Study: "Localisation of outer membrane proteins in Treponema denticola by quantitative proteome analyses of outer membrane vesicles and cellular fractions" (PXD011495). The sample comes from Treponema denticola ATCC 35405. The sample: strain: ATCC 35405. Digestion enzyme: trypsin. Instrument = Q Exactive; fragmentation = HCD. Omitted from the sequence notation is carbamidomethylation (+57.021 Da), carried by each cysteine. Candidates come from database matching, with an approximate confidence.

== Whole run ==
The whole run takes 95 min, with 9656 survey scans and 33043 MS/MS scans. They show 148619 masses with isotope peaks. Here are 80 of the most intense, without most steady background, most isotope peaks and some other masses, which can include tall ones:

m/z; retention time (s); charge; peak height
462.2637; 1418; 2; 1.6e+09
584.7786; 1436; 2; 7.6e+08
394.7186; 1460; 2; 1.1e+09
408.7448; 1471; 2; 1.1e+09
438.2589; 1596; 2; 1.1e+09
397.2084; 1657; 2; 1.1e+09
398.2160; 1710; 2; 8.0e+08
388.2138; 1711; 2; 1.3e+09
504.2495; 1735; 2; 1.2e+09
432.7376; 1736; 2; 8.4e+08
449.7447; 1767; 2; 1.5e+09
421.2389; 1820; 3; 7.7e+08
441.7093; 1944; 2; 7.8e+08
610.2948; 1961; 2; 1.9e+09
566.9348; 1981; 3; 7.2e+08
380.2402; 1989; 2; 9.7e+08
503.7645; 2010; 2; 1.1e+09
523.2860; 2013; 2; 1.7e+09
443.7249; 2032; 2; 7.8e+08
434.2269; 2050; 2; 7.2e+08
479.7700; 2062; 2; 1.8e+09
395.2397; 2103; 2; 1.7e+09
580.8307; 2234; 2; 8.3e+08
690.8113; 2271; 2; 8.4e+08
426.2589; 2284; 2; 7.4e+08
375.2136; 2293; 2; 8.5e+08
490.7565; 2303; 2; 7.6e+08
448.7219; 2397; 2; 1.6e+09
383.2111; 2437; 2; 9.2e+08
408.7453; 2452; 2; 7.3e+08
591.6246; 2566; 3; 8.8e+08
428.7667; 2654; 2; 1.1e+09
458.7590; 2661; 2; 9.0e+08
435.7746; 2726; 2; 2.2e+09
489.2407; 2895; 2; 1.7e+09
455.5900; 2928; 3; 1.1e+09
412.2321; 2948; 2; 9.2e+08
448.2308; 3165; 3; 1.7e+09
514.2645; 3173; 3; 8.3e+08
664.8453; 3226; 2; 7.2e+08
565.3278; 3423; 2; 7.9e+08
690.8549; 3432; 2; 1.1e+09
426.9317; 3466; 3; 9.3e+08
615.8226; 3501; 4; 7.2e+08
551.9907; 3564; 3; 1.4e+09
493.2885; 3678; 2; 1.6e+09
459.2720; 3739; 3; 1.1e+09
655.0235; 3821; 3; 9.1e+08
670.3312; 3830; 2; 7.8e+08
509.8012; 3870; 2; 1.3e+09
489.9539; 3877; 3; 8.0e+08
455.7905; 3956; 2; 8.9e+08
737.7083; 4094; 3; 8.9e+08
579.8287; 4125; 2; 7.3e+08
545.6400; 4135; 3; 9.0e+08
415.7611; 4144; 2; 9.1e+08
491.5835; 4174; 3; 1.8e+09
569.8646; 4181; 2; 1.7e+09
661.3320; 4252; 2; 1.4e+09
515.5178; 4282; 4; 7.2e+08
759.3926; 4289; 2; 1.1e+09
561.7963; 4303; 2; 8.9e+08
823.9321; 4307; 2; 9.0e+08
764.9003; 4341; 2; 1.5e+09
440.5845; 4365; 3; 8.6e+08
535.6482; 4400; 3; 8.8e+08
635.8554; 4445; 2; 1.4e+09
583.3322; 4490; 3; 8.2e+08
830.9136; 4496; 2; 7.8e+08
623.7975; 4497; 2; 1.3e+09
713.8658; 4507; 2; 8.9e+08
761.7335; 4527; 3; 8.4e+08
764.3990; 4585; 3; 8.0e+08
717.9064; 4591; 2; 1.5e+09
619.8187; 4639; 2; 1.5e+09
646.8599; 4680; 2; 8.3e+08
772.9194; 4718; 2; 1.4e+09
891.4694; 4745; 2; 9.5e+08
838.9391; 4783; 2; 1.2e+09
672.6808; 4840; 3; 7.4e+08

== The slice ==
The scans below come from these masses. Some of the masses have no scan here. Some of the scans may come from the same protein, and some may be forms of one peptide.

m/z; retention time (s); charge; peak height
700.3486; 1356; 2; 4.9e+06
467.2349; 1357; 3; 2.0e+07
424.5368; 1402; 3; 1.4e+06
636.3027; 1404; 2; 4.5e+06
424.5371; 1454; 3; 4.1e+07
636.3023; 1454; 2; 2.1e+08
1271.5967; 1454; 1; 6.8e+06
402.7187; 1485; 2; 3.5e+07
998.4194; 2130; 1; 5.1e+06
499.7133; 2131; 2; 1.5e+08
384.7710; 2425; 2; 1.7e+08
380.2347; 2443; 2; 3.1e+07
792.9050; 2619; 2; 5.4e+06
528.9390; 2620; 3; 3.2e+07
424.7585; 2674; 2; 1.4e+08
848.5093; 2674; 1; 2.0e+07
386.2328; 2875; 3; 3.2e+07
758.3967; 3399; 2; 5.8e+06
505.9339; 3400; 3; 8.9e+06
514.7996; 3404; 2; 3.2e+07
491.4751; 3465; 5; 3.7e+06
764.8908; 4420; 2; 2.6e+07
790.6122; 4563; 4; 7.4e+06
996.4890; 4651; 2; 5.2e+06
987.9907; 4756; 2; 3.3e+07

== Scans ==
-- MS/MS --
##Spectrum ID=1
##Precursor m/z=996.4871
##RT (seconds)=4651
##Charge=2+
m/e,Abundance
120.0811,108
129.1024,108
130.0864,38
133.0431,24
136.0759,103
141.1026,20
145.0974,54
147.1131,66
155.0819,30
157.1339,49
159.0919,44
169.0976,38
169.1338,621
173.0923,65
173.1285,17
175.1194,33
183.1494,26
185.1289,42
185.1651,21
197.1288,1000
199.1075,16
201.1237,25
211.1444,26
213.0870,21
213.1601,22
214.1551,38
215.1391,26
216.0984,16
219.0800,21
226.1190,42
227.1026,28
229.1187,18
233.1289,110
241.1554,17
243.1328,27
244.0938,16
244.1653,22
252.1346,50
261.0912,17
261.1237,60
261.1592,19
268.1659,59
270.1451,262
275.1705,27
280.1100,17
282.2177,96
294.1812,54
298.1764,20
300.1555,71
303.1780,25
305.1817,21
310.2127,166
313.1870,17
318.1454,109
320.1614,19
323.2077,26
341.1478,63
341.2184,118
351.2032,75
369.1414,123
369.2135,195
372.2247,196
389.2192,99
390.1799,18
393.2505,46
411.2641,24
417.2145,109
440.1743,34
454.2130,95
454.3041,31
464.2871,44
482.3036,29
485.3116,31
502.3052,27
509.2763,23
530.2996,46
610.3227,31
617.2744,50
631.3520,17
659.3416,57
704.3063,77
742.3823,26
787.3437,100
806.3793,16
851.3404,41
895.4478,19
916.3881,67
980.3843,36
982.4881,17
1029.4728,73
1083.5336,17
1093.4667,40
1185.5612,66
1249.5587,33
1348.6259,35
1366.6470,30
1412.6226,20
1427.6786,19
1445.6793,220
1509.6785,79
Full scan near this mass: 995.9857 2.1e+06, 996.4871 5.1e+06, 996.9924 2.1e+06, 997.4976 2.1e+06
Rank 1: TAPVIPYGVLEM(ox)SYCFK as its M+1 isotope, 0.99
Protein: Conserved domain protein (TDE_2737, Q73J39)
Identified fragments: 147.1131 [y1] | 294.1812 [y2] | 454.2130 [y3] | 617.2744 [y4] | 704.3063 [y5] | 851.3404 [y6] | 980.3843 [y7] | 1093.4667 [y8] | 1249.5587 [y10] | 1412.6226 [y11] | 1509.6785 [y12] | 173.0923 [b2] | 270.1451 [b3] | 369.2135 [b4] | 129.1024 [y1-H2O] | 130.0864 [y1-NH3] | 787.3437 [y6-CH4SO] | 916.3881 [y7-CH4SO] | 1029.4728 [y8-CH4SO] | 1185.5612 [y10-CH4SO] | 1348.6259 [y11-CH4SO] | 1445.6793 [y12-CH4SO] | 155.0819 [b2-H2O] | 252.1346 [b3-H2O] | 351.2032 [b4-H2O] | 464.2871 [b5-H2O] | 145.0974 [a2] | 341.2184 [a4] | 268.1659 [internal-APV] | 310.2127 [internal-PVI] | 318.1454 [internal-PYG] | 320.1614 [internal-YGV] | 417.2145 [internal-PYGV] | 530.2996 [internal-PYGVL] | 659.3416 [internal-PYGVLE] | 120.0811 [Imm-F] | 133.0431 [Imm-C(cam)] | 136.0759 [Imm-Y]

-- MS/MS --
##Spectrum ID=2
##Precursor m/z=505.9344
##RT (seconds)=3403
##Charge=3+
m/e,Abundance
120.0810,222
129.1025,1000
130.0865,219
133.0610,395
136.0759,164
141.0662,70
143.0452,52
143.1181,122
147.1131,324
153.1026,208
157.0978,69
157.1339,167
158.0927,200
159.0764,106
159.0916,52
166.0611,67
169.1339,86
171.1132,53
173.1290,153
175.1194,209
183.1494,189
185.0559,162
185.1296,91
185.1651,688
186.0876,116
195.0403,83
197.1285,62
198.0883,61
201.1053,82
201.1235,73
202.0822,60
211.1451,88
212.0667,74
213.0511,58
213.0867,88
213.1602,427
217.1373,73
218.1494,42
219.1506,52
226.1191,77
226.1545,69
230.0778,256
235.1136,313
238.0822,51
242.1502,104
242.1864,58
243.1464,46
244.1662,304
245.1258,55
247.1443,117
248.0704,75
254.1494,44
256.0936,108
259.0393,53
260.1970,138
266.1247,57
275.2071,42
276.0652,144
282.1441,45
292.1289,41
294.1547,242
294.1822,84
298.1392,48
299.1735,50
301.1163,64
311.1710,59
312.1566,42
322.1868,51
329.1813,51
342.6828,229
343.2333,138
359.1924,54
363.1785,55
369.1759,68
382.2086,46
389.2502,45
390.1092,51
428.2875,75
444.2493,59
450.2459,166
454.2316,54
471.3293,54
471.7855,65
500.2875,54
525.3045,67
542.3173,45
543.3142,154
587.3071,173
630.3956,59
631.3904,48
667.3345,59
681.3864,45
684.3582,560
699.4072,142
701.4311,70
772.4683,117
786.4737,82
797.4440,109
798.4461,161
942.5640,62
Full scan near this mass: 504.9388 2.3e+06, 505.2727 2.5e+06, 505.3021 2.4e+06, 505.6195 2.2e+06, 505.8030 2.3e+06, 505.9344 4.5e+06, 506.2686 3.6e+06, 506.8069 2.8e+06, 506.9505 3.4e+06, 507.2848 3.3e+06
Rank 1: DCNALGVDSIKVPK, 0.90
Protein: Conserved domain protein (TDE_2737, Q73J39)
Identified fragments: 147.1131 [y1] | 244.1662 [y2] | 343.2333 [y3] | 471.3293 [y4] | 786.4737 [y7] | 942.5640 [y9] | 471.7855 [y9(2+)] | 276.0652 [b2] | 390.1092 [b3] | 129.1025 [y1-H2O] | 130.0865 [y1-NH3] | 226.1545 [y2-H2O] | 248.0704 [a2]
Further peaks fit a co-eluting peptide: DNALQSIAALQNKK (3+), giving 230.0778 [b2] | 275.2071 [y2] | 301.1163 [b3] | 389.2502 [y3] | 630.3956 [y5] | 701.4311 [y6] | 772.4683 [y7]

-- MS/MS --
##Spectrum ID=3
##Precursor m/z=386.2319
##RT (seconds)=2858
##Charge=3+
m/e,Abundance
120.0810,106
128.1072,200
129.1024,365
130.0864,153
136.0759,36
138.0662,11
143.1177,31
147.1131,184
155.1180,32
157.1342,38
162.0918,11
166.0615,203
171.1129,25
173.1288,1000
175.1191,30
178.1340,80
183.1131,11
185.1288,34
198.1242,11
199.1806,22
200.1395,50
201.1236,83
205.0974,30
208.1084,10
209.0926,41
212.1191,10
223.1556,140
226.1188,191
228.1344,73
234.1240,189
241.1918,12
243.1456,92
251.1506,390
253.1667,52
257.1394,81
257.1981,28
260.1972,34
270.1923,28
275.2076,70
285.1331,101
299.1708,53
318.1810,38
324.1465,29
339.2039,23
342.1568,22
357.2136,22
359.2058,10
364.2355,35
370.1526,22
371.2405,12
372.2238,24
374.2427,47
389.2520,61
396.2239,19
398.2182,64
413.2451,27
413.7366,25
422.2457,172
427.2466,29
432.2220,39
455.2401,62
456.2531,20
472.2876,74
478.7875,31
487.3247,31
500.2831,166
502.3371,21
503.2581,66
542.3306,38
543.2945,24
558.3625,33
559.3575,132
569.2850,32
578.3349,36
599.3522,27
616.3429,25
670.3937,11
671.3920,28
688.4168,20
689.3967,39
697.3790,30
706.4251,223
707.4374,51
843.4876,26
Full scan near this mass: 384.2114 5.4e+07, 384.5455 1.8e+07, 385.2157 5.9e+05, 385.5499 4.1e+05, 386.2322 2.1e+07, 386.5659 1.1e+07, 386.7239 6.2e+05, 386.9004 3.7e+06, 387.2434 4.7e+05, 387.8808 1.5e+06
Rank 1: SILHFGLNKK, 0.99
Protein: Conserved domain protein (TDE_2737, Q73J39)
Identified fragments: 147.1131 [y1] | 275.2076 [y2] | 389.2520 [y3] | 502.3371 [y4] | 559.3575 [y5] | 706.4251 [y6] | 843.4876 [y7] | 422.2457 [y7(2+)] | 478.7875 [y8(2+)] | 201.1236 [b2] | 129.1024 [y1-H2O] | 130.0864 [y1-NH3] | 257.1981 [y2-H2O] | 371.2405 [y3-H2O] | 372.2238 [y3-NH3] | 542.3306 [y5-NH3] | 689.3967 [y6-NH3] | 413.7366 [y7-NH3(2+)] | 183.1131 [b2-H2O] | 173.1288 [a2] | 318.1810 [internal-FGL] | 342.1568 [internal-HFG] | 364.2355 [internal-ILH] | 398.2182 [internal-LHF] | 432.2220 [internal-FGLN] | 455.2401 [internal-LHFG] | 120.0810 [Imm-F]

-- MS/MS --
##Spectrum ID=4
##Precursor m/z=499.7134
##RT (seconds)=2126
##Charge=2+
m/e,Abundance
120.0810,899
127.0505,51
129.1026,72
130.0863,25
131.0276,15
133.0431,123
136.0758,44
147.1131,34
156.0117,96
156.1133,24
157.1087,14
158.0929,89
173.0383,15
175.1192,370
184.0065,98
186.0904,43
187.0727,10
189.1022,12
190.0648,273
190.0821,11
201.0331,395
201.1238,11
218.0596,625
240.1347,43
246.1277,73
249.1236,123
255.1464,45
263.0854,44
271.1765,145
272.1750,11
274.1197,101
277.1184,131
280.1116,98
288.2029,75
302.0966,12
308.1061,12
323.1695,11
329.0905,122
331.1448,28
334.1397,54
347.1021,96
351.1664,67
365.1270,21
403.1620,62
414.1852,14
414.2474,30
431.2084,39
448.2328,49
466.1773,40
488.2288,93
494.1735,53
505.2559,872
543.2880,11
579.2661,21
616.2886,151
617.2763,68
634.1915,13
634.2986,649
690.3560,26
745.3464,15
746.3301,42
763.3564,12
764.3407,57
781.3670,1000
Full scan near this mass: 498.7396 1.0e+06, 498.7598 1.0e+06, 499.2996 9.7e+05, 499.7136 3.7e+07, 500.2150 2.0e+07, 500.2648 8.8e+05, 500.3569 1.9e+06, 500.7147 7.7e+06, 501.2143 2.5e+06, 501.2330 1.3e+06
Rank 1: GCFEGCIR, 0.99
Protein: Conserved domain protein (TDE_2737, Q73J39)
Identified fragments: 175.1192 [y1] | 288.2029 [y2] | 448.2328 [y3] | 505.2559 [y4] | 634.2986 [y5] | 781.3670 [y6] | 218.0596 [b2] | 365.1270 [b3] | 494.1735 [b4] | 157.1087 [y1-H2O] | 158.0929 [y1-NH3] | 271.1765 [y2-NH3] | 431.2084 [y3-NH3] | 488.2288 [y4-NH3] | 616.2886 [y5-H2O] | 617.2763 [y5-NH3] | 763.3564 [y6-H2O] | 764.3407 [y6-NH3] | 190.0648 [a2] | 466.1773 [a4] | 187.0727 [internal-EG] | 246.1277 [internal-CI-CO] | 249.1236 [internal-FE-CO] | 274.1197 [internal-CI] | 277.1184 [internal-FE] | 280.1116 [internal-CF-CO] | 308.1061 [internal-CF] | 329.0905 [internal-EGC-H2O] | 331.1448 [internal-GCI] | 334.1397 [internal-FEG] | 347.1021 [internal-EGC] | 120.0810 [Imm-F] | 133.0431 [Imm-C(cam)]

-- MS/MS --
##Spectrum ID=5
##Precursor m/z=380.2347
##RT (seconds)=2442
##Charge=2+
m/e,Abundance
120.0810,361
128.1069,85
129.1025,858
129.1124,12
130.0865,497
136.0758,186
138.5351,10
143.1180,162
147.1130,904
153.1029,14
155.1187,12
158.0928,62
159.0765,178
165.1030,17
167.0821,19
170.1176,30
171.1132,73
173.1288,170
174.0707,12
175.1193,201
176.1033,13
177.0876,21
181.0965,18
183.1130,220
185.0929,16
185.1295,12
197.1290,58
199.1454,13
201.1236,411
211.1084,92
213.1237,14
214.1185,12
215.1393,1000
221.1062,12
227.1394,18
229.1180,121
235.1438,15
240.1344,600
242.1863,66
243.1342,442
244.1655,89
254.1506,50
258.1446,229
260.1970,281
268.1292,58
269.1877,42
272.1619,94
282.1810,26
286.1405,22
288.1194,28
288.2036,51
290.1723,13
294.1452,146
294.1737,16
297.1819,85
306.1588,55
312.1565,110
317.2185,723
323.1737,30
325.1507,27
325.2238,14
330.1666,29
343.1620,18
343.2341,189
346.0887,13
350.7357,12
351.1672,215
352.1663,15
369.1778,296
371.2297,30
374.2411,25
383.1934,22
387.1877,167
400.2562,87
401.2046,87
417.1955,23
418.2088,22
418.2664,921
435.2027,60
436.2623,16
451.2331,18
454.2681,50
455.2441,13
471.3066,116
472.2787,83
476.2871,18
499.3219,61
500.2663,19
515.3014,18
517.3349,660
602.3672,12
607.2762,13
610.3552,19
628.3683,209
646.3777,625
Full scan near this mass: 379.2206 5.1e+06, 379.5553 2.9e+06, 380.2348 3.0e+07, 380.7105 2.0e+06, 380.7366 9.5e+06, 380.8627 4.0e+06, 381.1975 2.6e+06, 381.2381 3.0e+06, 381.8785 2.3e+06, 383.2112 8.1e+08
Rank 1: IEVTGLK, 0.95
Protein: Conserved domain protein (TDE_2737, Q73J39)
Identified fragments: 147.1130 [y1] | 260.1970 [y2] | 317.2185 [y3] | 418.2664 [y4] | 517.3349 [y5] | 646.3777 [y6] | 243.1342 [b2] | 129.1025 [y1-H2O] | 130.0865 [y1-NH3] | 242.1863 [y2-H2O] | 400.2562 [y4-H2O] | 201.1236 [y4-NH3(2+)] | 499.3219 [y5-H2O] | 628.3683 [y6-H2O] | 215.1393 [a2] | 371.2297 [p-H2O(2+)] | 143.1180 [internal-GL-CO] | 159.0765 [internal-TG] | 171.1132 [internal-GL] | 211.1084 [internal-EV-H2O] | 229.1180 [internal-EV] | 240.1344 [internal-VTG-H2O] | 254.1506 [internal-TGL-H2O] | 258.1446 [internal-VTG] | 272.1619 [internal-TGL] | 312.1565 [internal-EVT-H2O] | 330.1666 [internal-EVT] | 387.1877 [internal-EVTG]

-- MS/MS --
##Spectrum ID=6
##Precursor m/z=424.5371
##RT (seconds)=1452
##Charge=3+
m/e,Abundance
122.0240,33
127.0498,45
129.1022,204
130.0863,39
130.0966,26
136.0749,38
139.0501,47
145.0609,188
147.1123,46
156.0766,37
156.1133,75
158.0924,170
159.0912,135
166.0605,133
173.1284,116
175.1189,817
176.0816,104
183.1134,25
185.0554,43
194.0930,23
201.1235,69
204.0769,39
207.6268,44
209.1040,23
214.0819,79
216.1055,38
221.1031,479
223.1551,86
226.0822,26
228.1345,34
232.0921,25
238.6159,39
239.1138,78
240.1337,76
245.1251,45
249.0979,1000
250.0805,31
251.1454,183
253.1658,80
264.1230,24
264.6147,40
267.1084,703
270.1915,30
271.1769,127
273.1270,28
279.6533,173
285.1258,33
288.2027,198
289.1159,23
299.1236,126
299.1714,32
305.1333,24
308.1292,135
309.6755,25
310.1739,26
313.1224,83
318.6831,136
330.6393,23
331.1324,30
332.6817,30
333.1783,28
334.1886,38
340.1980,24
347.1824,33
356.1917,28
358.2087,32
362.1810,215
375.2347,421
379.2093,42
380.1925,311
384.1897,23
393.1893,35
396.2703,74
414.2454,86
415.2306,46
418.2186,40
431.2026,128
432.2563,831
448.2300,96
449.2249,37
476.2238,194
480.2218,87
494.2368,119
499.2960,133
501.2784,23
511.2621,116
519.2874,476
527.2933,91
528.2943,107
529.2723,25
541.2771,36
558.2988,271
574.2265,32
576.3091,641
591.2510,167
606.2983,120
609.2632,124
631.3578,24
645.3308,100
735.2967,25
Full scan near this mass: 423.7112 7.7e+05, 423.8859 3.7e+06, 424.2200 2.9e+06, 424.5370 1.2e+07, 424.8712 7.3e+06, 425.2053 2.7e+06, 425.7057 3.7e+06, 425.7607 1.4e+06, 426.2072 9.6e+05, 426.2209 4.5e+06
Rank 1: EHLNDSGSGSLR, 0.99
Protein: Conserved domain protein (TDE_2737, Q73J39)
Identified fragments: 175.1189 [y1] | 288.2027 [y2] | 375.2347 [y3] | 432.2563 [y4] | 519.2874 [y5] | 576.3091 [y6] | 267.1084 [b2] | 380.1925 [b3] | 494.2368 [b4] | 609.2632 [b5] | 305.1333 [b5(2+)] | 158.0924 [y1-NH3] | 270.1915 [y2-H2O] | 271.1769 [y2-NH3] | 358.2087 [y3-NH3] | 414.2454 [y4-H2O] | 415.2306 [y4-NH3] | 207.6268 [y4-H2O(2+)] | 501.2784 [y5-H2O] | 251.1454 [y5-H2O(2+)] | 558.2988 [y6-H2O] | 279.6533 [y6-H2O(2+)] | 645.3308 [y7-H2O] | 249.0979 [b2-H2O] | 362.1810 [b3-H2O] | 476.2238 [b4-H2O] | 238.6159 [b4-H2O(2+)] | 591.2510 [b5-H2O] | 239.1138 [a2] | 127.0498 [internal-SG-H2O] | 145.0609 [internal-SG] | 173.1284 [internal-SL-CO] | 183.1134 [internal-SL-H2O] | 201.1235 [internal-SL] | 214.0819 [internal-SGS-H2O] | 228.1345 [internal-LN] | 232.0921 [internal-SGS] | 289.1159 [internal-SGSG] | 480.2218 [internal-HLND]

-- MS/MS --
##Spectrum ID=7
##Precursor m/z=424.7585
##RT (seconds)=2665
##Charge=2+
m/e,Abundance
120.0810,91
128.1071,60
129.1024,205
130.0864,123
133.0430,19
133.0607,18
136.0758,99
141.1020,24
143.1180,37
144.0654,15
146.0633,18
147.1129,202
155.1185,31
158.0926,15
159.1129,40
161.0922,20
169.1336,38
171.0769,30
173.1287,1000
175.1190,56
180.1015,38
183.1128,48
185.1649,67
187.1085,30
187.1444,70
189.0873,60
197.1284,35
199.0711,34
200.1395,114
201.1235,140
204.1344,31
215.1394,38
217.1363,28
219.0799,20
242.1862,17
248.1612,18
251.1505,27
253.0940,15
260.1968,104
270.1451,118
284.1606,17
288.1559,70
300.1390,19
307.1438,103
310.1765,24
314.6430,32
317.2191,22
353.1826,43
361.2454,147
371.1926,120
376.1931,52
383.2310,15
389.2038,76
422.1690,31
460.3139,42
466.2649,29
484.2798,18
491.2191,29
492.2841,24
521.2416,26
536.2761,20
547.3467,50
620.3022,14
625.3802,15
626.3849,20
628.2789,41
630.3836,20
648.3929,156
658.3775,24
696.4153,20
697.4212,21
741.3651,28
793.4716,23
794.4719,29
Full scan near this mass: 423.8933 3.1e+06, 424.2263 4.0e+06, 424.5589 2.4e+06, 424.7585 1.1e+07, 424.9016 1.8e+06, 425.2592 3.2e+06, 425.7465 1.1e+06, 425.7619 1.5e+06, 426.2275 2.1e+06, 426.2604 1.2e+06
Rank 1: SLTSVTLK, 0.99
Protein: Conserved domain protein (TDE_2737, Q73J39)
Identified fragments: 147.1129 [y1] | 260.1968 [y2] | 361.2454 [y3] | 460.3139 [y4] | 547.3467 [y5] | 648.3929 [y6] | 201.1235 [b2] | 389.2038 [b4] | 129.1024 [y1-H2O] | 130.0864 [y1-NH3] | 242.1862 [y2-H2O] | 630.3836 [y6-H2O] | 183.1128 [b2-H2O] | 284.1606 [b3-H2O] | 371.1926 [b4-H2O] | 173.1287 [a2] | 159.1129 [internal-SV-CO] | 161.0922 [internal-TS-CO] | 171.0769 [internal-TS-H2O] | 187.1085 [internal-SV] | 187.1444 [internal-LT-CO] | 189.0873 [internal-TS] | 197.1284 [internal-LT-H2O] | 215.1394 [internal-LT] | 270.1451 [internal-TSV-H2O] | 288.1559 [internal-TSV]

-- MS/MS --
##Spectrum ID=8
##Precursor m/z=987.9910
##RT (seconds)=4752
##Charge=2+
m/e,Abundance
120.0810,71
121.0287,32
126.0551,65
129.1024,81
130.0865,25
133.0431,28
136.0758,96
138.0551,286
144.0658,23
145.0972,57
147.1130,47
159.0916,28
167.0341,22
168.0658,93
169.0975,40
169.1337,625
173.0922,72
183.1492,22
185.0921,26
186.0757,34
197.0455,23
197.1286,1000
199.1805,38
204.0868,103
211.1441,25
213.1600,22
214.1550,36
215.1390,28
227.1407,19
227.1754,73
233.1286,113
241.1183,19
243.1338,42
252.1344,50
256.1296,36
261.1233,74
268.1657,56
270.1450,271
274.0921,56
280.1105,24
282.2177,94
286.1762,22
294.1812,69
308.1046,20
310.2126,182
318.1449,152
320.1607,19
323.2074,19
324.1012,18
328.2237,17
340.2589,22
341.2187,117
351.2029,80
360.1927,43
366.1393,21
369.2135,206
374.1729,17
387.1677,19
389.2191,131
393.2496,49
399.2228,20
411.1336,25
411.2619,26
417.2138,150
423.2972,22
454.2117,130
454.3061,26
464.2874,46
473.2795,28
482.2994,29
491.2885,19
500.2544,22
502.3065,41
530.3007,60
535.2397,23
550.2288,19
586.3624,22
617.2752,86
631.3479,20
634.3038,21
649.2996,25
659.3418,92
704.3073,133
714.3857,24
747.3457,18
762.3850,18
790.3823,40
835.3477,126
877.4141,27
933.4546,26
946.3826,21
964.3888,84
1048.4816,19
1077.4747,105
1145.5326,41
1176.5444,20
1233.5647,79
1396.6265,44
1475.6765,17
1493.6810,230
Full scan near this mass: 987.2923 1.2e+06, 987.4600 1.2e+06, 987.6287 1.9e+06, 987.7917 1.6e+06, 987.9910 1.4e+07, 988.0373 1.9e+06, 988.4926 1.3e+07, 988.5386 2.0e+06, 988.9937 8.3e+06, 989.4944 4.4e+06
Rank 1: TAPVIPYGVLEMSYCFK, 0.99
Protein: Conserved domain protein (TDE_2737, Q73J39)
Identified fragments: 147.1130 [y1] | 294.1812 [y2] | 454.2117 [y3] | 617.2752 [y4] | 704.3073 [y5] | 835.3477 [y6] | 964.3888 [y7] | 1077.4747 [y8] | 1176.5444 [y9] | 1233.5647 [y10] | 1396.6265 [y11] | 1493.6810 [y12] | 747.3457 [y12(2+)] | 173.0922 [b2] | 270.1450 [b3] | 369.2135 [b4] | 482.2994 [b5] | 129.1024 [y1-H2O] | 130.0865 [y1-NH3] | 946.3826 [y7-H2O] | 1475.6765 [y12-H2O] | 252.1344 [b3-H2O] | 351.2029 [b4-H2O] | 464.2874 [b5-H2O] | 145.0972 [a2] | 341.2187 [a4] | 454.3061 [a5] | 268.1657 [internal-APV] | 310.2126 [internal-PVI] | 318.1449 [internal-PYG] | 320.1607 [internal-YGV] | 374.1729 [internal-LEM] | 399.2228 [internal-GVLE] | 411.1336 [internal-SYC] | 417.2138 [internal-PYGV] | 473.2795 [internal-VIPY] | 530.3007 [internal-PYGVL] | 659.3418 [internal-PYGVLE] | 120.0810 [Imm-F] | 133.0431 [Imm-C(cam)] | 136.0758 [Imm-Y]

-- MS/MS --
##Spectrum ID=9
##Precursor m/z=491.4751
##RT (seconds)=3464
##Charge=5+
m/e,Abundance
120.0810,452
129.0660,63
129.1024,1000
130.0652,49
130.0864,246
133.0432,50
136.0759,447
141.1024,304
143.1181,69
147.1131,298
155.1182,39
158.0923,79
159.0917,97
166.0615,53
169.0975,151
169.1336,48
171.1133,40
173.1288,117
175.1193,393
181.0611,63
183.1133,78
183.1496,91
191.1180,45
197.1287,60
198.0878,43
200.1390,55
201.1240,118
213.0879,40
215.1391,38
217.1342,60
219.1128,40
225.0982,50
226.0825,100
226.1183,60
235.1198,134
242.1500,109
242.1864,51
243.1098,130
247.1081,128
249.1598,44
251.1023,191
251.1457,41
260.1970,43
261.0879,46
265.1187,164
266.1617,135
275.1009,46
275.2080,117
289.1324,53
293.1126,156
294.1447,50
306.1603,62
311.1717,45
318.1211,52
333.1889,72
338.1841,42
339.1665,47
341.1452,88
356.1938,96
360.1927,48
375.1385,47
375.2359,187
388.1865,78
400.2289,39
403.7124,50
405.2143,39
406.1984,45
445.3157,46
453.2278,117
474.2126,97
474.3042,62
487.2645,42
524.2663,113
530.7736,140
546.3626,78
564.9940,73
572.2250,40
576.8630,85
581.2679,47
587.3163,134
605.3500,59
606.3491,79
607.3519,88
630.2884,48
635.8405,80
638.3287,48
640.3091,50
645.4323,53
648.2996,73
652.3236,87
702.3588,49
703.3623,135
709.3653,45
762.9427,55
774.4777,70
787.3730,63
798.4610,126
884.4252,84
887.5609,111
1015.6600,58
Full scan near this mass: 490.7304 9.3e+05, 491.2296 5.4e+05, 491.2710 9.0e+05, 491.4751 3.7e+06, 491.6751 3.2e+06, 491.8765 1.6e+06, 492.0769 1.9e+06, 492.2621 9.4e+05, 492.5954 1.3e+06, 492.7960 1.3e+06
Rank 1: EYIQNLPAGDTVHKIEVTGLKK, 0.99
Protein: Conserved domain protein (TDE_2737, Q73J39)
Identified fragments: 147.1131 [y1] | 275.2080 [y2] | 445.3157 [y4] | 546.3626 [y5] | 645.4323 [y6] | 774.4777 [y7] | 887.5609 [y8] | 1015.6600 [y9] | 576.8630 [y10(2+)] | 762.9427 [y14(2+)] | 798.4610 [y15(2+)] | 564.9940 [y16(3+)] | 293.1126 [b2] | 406.1984 [b3] | 648.2996 [b5] | 129.1024 [y1-H2O] | 130.0864 [y1-NH3] | 275.1009 [b2-H2O] | 388.1865 [b3-H2O] | 630.2884 [b5-H2O] | 265.1187 [a2] | 226.1183 [internal-PAG] | 338.1841 [internal-TVH] | 341.1452 [internal-PAGD] | 356.1938 [internal-IQN] | 405.2143 [internal-YIQ] | 136.0759 [Imm-Y]

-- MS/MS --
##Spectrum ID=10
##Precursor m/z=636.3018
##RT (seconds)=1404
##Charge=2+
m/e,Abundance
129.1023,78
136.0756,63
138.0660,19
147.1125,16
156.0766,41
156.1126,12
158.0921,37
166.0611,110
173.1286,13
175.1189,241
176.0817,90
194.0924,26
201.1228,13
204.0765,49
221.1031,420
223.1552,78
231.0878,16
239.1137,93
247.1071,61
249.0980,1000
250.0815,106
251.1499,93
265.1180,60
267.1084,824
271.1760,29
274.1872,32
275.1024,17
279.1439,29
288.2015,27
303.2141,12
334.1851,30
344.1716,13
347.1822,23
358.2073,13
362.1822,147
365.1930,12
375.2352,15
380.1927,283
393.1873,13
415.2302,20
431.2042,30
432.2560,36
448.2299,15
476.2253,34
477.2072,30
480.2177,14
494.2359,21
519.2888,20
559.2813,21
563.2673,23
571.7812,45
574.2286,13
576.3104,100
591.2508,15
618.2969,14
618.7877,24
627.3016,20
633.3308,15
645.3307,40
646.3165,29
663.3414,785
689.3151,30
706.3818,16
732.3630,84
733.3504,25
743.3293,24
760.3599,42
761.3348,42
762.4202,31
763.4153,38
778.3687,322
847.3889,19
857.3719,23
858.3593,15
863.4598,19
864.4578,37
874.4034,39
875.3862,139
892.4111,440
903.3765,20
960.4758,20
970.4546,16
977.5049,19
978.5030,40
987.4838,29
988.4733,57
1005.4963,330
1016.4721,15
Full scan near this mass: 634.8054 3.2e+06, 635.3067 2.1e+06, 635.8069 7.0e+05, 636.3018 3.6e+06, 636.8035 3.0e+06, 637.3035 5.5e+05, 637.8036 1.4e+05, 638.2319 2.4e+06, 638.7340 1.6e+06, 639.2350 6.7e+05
Same neutral mass as scan 6, at another charge. Shared peaks include that scan's b3, b4, y1, y2, y3, y4, y5 and y6.
Rank 1: EHLNDSGSGSLR, 0.99
Protein: Conserved domain protein (TDE_2737, Q73J39)
Identified fragments: 175.1189 [y1] | 288.2015 [y2] | 375.2352 [y3] | 432.2560 [y4] | 519.2888 [y5] | 576.3104 [y6] | 663.3414 [y7] | 778.3687 [y8] | 892.4111 [y9] | 1005.4963 [y10] | 571.7812 [y11(2+)] | 267.1084 [b2] | 380.1927 [b3] | 494.2359 [b4] | 158.0921 [y1-NH3] | 271.1760 [y2-NH3] | 358.2073 [y3-NH3] | 415.2302 [y4-NH3] | 559.2813 [y6-NH3] | 645.3307 [y7-H2O] | 646.3165 [y7-NH3] | 760.3599 [y8-H2O] | 761.3348 [y8-NH3] | 874.4034 [y9-H2O] | 875.3862 [y9-NH3] | 987.4838 [y10-H2O] | 988.4733 [y10-NH3] | 563.2673 [y11-NH3(2+)] | 249.0980 [b2-H2O] | 362.1822 [b3-H2O] | 476.2253 [b4-H2O] | 477.2072 [b4-NH3] | 591.2508 [b5-H2O] | 239.1137 [a2] | 627.3016 [p-H2O(2+)] | 173.1286 [internal-SL-CO] | 201.1228 [internal-SL] | 223.1552 [internal-HL-CO] | 251.1499 [internal-HL] | 365.1930 [internal-HLN] | 480.2177 [internal-HLND]

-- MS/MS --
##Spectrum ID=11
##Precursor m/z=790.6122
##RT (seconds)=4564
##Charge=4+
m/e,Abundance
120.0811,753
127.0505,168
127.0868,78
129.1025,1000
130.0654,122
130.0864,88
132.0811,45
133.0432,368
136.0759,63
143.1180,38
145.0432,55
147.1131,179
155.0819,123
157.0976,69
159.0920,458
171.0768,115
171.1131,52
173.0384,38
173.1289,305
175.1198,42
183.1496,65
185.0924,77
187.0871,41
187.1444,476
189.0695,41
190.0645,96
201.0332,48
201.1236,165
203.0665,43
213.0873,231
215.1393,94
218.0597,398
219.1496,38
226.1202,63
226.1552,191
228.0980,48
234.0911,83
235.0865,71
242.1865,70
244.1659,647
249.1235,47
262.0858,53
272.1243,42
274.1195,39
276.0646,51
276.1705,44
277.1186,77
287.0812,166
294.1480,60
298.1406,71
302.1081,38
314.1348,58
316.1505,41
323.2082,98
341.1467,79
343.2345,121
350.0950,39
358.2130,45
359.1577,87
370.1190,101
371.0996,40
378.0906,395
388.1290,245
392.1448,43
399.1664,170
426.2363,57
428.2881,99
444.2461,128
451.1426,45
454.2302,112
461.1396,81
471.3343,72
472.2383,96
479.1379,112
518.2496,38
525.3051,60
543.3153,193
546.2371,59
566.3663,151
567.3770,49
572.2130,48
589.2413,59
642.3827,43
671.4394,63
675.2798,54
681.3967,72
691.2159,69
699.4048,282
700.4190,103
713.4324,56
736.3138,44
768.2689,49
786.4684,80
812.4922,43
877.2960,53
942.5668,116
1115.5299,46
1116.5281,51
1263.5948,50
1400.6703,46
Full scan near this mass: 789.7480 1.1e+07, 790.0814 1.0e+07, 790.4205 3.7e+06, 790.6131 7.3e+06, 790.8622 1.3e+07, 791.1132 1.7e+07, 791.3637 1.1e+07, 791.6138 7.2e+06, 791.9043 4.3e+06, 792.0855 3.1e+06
Against scan 2, the neutral mass is about 1643.64 Da heavier. The peaks in common include that scan's y1, y2, y3, y4, y7 and y9.
Rank 1: CGCTPDWFEDTFKDCNALGVDSIKVPK, 0.90
Protein: Conserved domain protein (TDE_2737, Q73J39)
Identified fragments: 147.1131 [y1] | 244.1659 [y2] | 343.2345 [y3] | 471.3343 [y4] | 671.4394 [y6] | 786.4684 [y7] | 942.5668 [y9] | 218.0597 [b2] | 378.0906 [b3] | 479.1379 [b4] | 691.2159 [b6] | 877.2960 [b7] | 129.1025 [y1-H2O] | 130.0864 [y1-NH3] | 226.1552 [y2-H2O] | 133.0432 [a1] | 190.0645 [a2] | 350.0950 [a3] | 451.1426 [a4] | 272.1243 [internal-GVD] | 298.1406 [internal-DSI-H2O] | 314.1348 [internal-TPD] | 316.1505 [internal-DSI] | 359.1577 [internal-GVDS] | 392.1448 [internal-FED] | 399.1664 [internal-PDW] | 428.2881 [internal-SIKV] | 444.2461 [internal-DSIK] | 546.2371 [internal-PDWF] | 675.2798 [internal-PDWFE] | 120.0811 [Imm-F] | 159.0920 [Imm-W]

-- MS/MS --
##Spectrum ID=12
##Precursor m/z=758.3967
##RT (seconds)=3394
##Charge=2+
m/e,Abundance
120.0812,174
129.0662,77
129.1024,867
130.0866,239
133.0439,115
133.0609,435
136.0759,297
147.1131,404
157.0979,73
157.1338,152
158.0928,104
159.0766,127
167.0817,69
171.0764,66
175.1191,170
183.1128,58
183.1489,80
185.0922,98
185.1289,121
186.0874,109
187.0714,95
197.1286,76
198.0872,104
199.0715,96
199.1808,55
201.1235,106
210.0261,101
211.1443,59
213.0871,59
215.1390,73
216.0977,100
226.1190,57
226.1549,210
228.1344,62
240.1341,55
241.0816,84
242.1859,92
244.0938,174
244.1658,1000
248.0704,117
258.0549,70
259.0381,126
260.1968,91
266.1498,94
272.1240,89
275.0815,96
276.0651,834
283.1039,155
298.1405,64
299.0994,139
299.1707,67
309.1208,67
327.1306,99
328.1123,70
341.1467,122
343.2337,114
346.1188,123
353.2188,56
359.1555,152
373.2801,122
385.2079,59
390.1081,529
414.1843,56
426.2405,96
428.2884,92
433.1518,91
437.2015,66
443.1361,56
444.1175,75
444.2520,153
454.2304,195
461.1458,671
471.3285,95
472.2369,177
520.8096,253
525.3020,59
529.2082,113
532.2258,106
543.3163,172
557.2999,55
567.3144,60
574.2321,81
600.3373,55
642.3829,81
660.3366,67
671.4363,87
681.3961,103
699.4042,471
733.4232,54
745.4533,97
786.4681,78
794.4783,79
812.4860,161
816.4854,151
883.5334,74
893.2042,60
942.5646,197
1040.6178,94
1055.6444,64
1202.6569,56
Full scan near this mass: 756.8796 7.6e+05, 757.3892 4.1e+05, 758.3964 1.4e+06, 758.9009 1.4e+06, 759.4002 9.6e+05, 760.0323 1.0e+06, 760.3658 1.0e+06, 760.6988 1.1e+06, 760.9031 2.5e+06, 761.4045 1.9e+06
Same neutral mass as scan 2, in a different charge state and at about the same time. Shared peaks include that scan's b2, b3, y1, y2, y3, y4, y7 and y9.
Rank 1: DCNALGVDSIKVPK, 0.99
Protein: Conserved domain protein (TDE_2737, Q73J39)
Identified fragments: 147.1131 [y1] | 244.1658 [y2] | 343.2337 [y3] | 471.3285 [y4] | 786.4681 [y7] | 942.5646 [y9] | 1055.6444 [y10] | 276.0651 [b2] | 390.1081 [b3] | 461.1458 [b4] | 574.2321 [b5] | 129.1024 [y1-H2O] | 130.0866 [y1-NH3] | 226.1549 [y2-H2O] | 258.0549 [b2-H2O] | 443.1361 [b4-H2O] | 444.1175 [b4-NH3] | 248.0704 [a2] | 433.1518 [a4] | 272.1240 [internal-GVD] | 299.1707 [internal-NAL] | 346.1188 [internal-CNA] | 359.1555 [internal-GVDS] | 385.2079 [internal-LGVD] | 428.2884 [internal-SIKV] | 133.0439 [Imm-C(cam)]

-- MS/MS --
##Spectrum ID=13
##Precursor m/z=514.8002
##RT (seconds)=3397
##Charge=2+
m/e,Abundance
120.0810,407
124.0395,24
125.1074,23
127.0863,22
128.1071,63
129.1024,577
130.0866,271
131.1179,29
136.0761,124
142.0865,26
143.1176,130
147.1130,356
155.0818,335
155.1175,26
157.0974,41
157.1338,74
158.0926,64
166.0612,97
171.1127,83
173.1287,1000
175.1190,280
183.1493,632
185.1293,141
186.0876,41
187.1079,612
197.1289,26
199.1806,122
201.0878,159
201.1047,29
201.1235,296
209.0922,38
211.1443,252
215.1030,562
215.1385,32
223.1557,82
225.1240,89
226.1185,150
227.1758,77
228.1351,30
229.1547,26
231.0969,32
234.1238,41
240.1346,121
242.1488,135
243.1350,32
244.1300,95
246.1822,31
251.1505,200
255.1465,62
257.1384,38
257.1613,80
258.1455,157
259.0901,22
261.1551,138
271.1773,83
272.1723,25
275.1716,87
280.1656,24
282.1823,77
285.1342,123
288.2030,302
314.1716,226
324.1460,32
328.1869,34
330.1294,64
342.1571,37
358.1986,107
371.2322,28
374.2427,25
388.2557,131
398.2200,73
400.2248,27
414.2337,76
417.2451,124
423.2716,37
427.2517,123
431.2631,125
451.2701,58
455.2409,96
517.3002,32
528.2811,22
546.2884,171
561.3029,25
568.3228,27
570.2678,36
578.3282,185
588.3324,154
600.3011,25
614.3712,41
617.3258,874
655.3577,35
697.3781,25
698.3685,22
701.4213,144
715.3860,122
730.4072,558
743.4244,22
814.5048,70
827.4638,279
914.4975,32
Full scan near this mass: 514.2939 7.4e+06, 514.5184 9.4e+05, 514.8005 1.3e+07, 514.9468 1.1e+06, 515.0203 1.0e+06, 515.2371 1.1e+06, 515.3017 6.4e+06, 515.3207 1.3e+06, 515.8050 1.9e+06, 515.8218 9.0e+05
Compared with scan 3, this peptide measures about 128.09 Da lighter. The peaks in common include scan 3's b2 and y1. Moved by the same mass, divided by the ion's charge: that scan's y4 to 374.2427 (y3 here), y5 to 431.2631 (y4 here), y6 to 578.3282 (y5 here), y7 to 715.3860 (y6 here), y7(2+) to 358.1986 (y6(2+) here).
Rank 1: SILHFGLNK, 0.99
Protein: Conserved domain protein (TDE_2737, Q73J39)
Identified fragments: 147.1130 [y1] | 261.1551 [y2] | 374.2427 [y3] | 431.2631 [y4] | 578.3282 [y5] | 715.3860 [y6] | 358.1986 [y6(2+)] | 201.1235 [b2] | 451.2701 [b4] | 655.3577 [b6] | 328.1869 [b6(2+)] | 129.1024 [y1-H2O] | 130.0866 [y1-NH3] | 244.1300 [y2-NH3] | 414.2337 [y4-NH3] | 561.3029 [y5-NH3] | 698.3685 [y6-NH3] | 173.1287 [a2] | 423.2716 [a4] | 342.1571 [internal-HFG] | 398.2200 [internal-LHF] | 455.2409 [internal-LHFG] | 120.0810 [Imm-F]

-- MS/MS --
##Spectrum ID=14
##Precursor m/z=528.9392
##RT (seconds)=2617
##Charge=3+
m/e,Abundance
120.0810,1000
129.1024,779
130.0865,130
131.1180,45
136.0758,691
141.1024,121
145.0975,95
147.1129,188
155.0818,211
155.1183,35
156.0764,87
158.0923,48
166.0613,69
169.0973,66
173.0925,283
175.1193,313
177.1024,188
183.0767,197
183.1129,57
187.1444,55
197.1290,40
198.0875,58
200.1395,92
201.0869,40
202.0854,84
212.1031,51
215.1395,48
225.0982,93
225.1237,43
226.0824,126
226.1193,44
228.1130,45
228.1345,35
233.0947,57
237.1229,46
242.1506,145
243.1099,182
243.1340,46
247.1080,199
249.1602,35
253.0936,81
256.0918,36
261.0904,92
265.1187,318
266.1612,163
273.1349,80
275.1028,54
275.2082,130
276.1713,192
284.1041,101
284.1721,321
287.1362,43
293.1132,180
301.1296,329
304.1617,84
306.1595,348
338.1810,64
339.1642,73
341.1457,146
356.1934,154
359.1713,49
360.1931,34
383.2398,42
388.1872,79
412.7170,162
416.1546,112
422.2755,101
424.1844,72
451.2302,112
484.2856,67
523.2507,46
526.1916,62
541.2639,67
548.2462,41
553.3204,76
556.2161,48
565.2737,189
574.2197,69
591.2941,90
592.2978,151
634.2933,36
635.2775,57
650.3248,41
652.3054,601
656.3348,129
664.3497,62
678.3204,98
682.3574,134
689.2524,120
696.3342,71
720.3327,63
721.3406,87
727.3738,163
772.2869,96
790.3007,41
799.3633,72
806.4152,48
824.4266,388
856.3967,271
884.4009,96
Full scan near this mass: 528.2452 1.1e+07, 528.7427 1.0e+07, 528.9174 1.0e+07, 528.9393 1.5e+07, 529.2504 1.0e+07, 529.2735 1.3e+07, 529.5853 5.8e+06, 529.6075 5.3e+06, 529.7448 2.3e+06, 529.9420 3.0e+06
Rank 1: EYIQNLPAGDTVHK, 0.99
Protein: Conserved domain protein (TDE_2737, Q73J39)
Identified fragments: 147.1129 [y1] | 284.1721 [y2] | 383.2398 [y3] | 484.2856 [y4] | 656.3348 [y6] | 727.3738 [y7] | 824.4266 [y8] | 412.7170 [y8(2+)] | 293.1132 [b2] | 129.1024 [y1-H2O] | 130.0865 [y1-NH3] | 266.1612 [y2-H2O] | 806.4152 [y8-H2O] | 275.1028 [b2-H2O] | 388.1872 [b3-H2O] | 265.1187 [a2] | 226.1193 [internal-PAG] | 338.1810 [internal-TVH] | 341.1457 [internal-PAGD] | 356.1934 [internal-IQN] | 541.2639 [internal-PAGDTV] | 136.0758 [Imm-Y]
Further peaks fit a co-eluting peptide: YHDSADTIEMFKK (3+), giving 275.2082 [y2] | 301.1296 [b2] | 416.1546 [b3] | 422.2755 [y3] | 553.3204 [y4] | 682.3574 [y5] | 689.2524 [b6] | 790.3007 [b7]

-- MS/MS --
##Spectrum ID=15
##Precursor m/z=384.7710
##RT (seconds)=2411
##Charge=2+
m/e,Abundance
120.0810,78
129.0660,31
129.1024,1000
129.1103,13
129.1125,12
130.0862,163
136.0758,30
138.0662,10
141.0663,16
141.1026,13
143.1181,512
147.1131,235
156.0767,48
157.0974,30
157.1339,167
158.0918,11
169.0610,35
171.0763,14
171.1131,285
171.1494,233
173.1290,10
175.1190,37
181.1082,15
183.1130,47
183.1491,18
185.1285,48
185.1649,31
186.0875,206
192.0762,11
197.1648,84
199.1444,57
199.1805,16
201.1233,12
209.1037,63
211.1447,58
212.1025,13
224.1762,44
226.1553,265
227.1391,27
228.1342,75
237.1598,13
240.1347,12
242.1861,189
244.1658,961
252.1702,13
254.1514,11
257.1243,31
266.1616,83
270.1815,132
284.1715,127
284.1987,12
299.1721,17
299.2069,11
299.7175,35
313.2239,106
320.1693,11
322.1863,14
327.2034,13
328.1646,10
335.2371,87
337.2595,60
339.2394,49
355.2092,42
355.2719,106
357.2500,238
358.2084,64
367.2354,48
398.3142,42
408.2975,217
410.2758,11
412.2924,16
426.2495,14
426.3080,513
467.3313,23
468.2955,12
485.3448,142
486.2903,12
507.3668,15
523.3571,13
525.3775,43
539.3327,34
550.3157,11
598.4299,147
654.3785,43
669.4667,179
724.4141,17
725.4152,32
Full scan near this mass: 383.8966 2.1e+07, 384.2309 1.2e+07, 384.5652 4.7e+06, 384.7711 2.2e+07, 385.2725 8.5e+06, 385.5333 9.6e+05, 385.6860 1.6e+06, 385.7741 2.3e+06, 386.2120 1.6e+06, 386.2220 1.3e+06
Rank 1: VALKLPK, 0.99
Protein: Conserved domain protein (TDE_2737, Q73J39)
Identified fragments: 147.1131 [y1] | 244.1658 [y2] | 357.2500 [y3] | 485.3448 [y4] | 598.4299 [y5] | 299.7175 [y5(2+)] | 669.4667 [y6] | 335.2371 [y6(2+)] | 171.1131 [b2] | 284.1987 [b3] | 412.2924 [b4] | 525.3775 [b5] | 129.1024 [y1-H2O] | 130.0862 [y1-NH3] | 226.1553 [y2-H2O] | 227.1391 [y2-NH3] | 339.2394 [y3-H2O] | 467.3313 [y4-H2O] | 507.3668 [b5-H2O] | 143.1181 [a2] | 313.2239 [internal-ALK] | 355.2719 [internal-LKL] | 426.3080 [internal-ALKL]
Further peaks fit a co-eluting peptide: VVAGVANALAHK (3+), giving 199.1444 [b2] | 270.1815 [b3] | 284.1715 [y2] | 327.2034 [b4] | 355.2092 [y3] | 468.2955 [y4] | 539.3327 [y5] | 724.4141 [y7]

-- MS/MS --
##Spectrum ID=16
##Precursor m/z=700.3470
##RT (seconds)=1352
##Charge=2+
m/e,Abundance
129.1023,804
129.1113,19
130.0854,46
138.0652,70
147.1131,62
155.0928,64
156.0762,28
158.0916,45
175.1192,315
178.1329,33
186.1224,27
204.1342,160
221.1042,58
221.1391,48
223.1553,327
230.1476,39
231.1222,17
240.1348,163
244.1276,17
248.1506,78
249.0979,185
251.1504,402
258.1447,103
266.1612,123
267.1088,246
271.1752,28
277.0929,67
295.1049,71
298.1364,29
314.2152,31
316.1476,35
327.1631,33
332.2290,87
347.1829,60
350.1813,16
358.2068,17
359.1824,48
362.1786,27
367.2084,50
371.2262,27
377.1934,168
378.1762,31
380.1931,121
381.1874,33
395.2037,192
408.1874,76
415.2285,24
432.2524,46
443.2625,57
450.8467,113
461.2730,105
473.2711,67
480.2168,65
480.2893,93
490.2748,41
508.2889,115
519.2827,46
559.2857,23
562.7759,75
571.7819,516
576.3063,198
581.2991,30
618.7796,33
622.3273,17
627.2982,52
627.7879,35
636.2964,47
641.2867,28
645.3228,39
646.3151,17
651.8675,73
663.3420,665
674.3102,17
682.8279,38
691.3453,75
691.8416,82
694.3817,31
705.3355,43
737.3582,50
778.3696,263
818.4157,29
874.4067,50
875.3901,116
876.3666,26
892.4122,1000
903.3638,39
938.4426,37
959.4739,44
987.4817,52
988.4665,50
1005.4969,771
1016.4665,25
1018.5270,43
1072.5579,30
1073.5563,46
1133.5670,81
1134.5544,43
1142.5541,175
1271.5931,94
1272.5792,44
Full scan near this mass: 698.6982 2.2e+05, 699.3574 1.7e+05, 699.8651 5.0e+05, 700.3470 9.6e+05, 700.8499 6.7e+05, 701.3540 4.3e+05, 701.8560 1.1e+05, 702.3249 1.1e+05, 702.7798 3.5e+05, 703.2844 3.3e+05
Against scan 6, the neutral mass is about 128.09 Da heavier. Recurring here: that scan's y1, y4 and y6. Moved by the same mass: that scan's b2 to 395.2037 (b3 here), b3 to 508.2889 (b4 here), b4 to 622.3273 (b5 here), b5 to 737.3582 (b6 here).
Rank 1: KEHLNDSGSGSLR, 0.90
Protein: Conserved domain protein (TDE_2737, Q73J39)
Identified fragments: 175.1192 [y1] | 432.2524 [y4] | 576.3063 [y6] | 663.3420 [y7] | 778.3696 [y8] | 892.4122 [y9] | 1005.4969 [y10] | 1142.5541 [y11] | 571.7819 [y11(2+)] | 1271.5931 [y12] | 636.2964 [y12(2+)] | 258.1447 [b2] | 395.2037 [b3] | 508.2889 [b4] | 622.3273 [b5] | 737.3582 [b6] | 158.0916 [y1-NH3] | 271.1752 [y2-NH3] | 358.2068 [y3-NH3] | 415.2285 [y4-NH3] | 559.2857 [y6-NH3] | 646.3151 [y7-NH3] | 874.4067 [y9-H2O] | 875.3901 [y9-NH3] | 987.4817 [y10-H2O] | 988.4665 [y10-NH3] | 562.7759 [y11-H2O(2+)] | 627.2982 [y12-H2O(2+)] | 627.7879 [y12-NH3(2+)] | 240.1348 [b2-H2O] | 377.1934 [b3-H2O] | 378.1762 [b3-NH3] | 490.2748 [b4-H2O] | 230.1476 [a2] | 367.2084 [a3] | 480.2893 [a4] | 691.3453 [p-H2O(2+)] | 691.8416 [p-NH3(2+)] | 223.1553 [internal-HL-CO] | 249.0979 [internal-EH-H2O] | 251.1504 [internal-HL] | 267.1088 [internal-EH] | 380.1931 [internal-EHL] | 480.2168 [internal-HLND]
Further peaks fit a co-eluting peptide: HKDSLIEDEKGK (2+), giving 147.1131 [y1] | 204.1342 [y2] | 266.1612 [b2] | 332.2290 [y3] | 381.1874 [b3] | 461.2730 [y4] | 1133.5670 [y10]

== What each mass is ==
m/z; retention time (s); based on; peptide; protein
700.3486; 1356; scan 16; KEHLNDSGSGSLR; Conserved domain protein (Q73J39)
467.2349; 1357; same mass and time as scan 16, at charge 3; KEHLNDSGSGSLR; Conserved domain protein (Q73J39)
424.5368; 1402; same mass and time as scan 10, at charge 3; EHLNDSGSGSLR; Conserved domain protein (Q73J39)
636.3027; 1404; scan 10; EHLNDSGSGSLR; Conserved domain protein (Q73J39)
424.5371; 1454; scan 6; EHLNDSGSGSLR; Conserved domain protein (Q73J39)
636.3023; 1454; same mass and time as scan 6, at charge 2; EHLNDSGSGSLR; Conserved domain protein (Q73J39)
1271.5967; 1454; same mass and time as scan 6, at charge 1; EHLNDSGSGSLR; Conserved domain protein (Q73J39)
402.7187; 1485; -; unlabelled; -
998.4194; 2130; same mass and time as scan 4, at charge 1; GCFEGCIR; Conserved domain protein (Q73J39)
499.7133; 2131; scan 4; GCFEGCIR; Conserved domain protein (Q73J39)
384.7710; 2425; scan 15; VALKLPK; Conserved domain protein (Q73J39)
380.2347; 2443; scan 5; IEVTGLK; Conserved domain protein (Q73J39)
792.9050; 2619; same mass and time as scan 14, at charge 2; EYIQNLPAGDTVHK; Conserved domain protein (Q73J39)
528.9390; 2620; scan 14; EYIQNLPAGDTVHK; Conserved domain protein (Q73J39)
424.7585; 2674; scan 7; SLTSVTLK; Conserved domain protein (Q73J39)
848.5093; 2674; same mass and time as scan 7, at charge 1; SLTSVTLK; Conserved domain protein (Q73J39)
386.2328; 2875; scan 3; SILHFGLNKK; Conserved domain protein (Q73J39)
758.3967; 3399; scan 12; DCNALGVDSIKVPK; Conserved domain protein (Q73J39)
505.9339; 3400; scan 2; DCNALGVDSIKVPK; Conserved domain protein (Q73J39)
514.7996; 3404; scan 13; SILHFGLNK; Conserved domain protein (Q73J39)
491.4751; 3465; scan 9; EYIQNLPAGDTVHKIEVTGLKK; Conserved domain protein (Q73J39)
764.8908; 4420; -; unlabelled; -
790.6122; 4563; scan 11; CGCTPDWFEDTFKDCNALGVDSIKVPK; Conserved domain protein (Q73J39)
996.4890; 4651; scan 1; TAPVIPYGVLEM(ox)SYCFK as its M+1 isotope; Conserved domain protein (Q73J39)
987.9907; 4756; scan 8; TAPVIPYGVLEMSYCFK; Conserved domain protein (Q73J39)

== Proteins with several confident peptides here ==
- Scans 1, 2, 3, 4, 5, 6, 7, 8, 9, 10, 11, 12, 13, 14, 15 and 16: 13 peptides of Conserved domain protein (TDE_2737, Q73J39). These scans cover residues 62-112, 145-152, 155-171 and 175-209 of its 246 residues.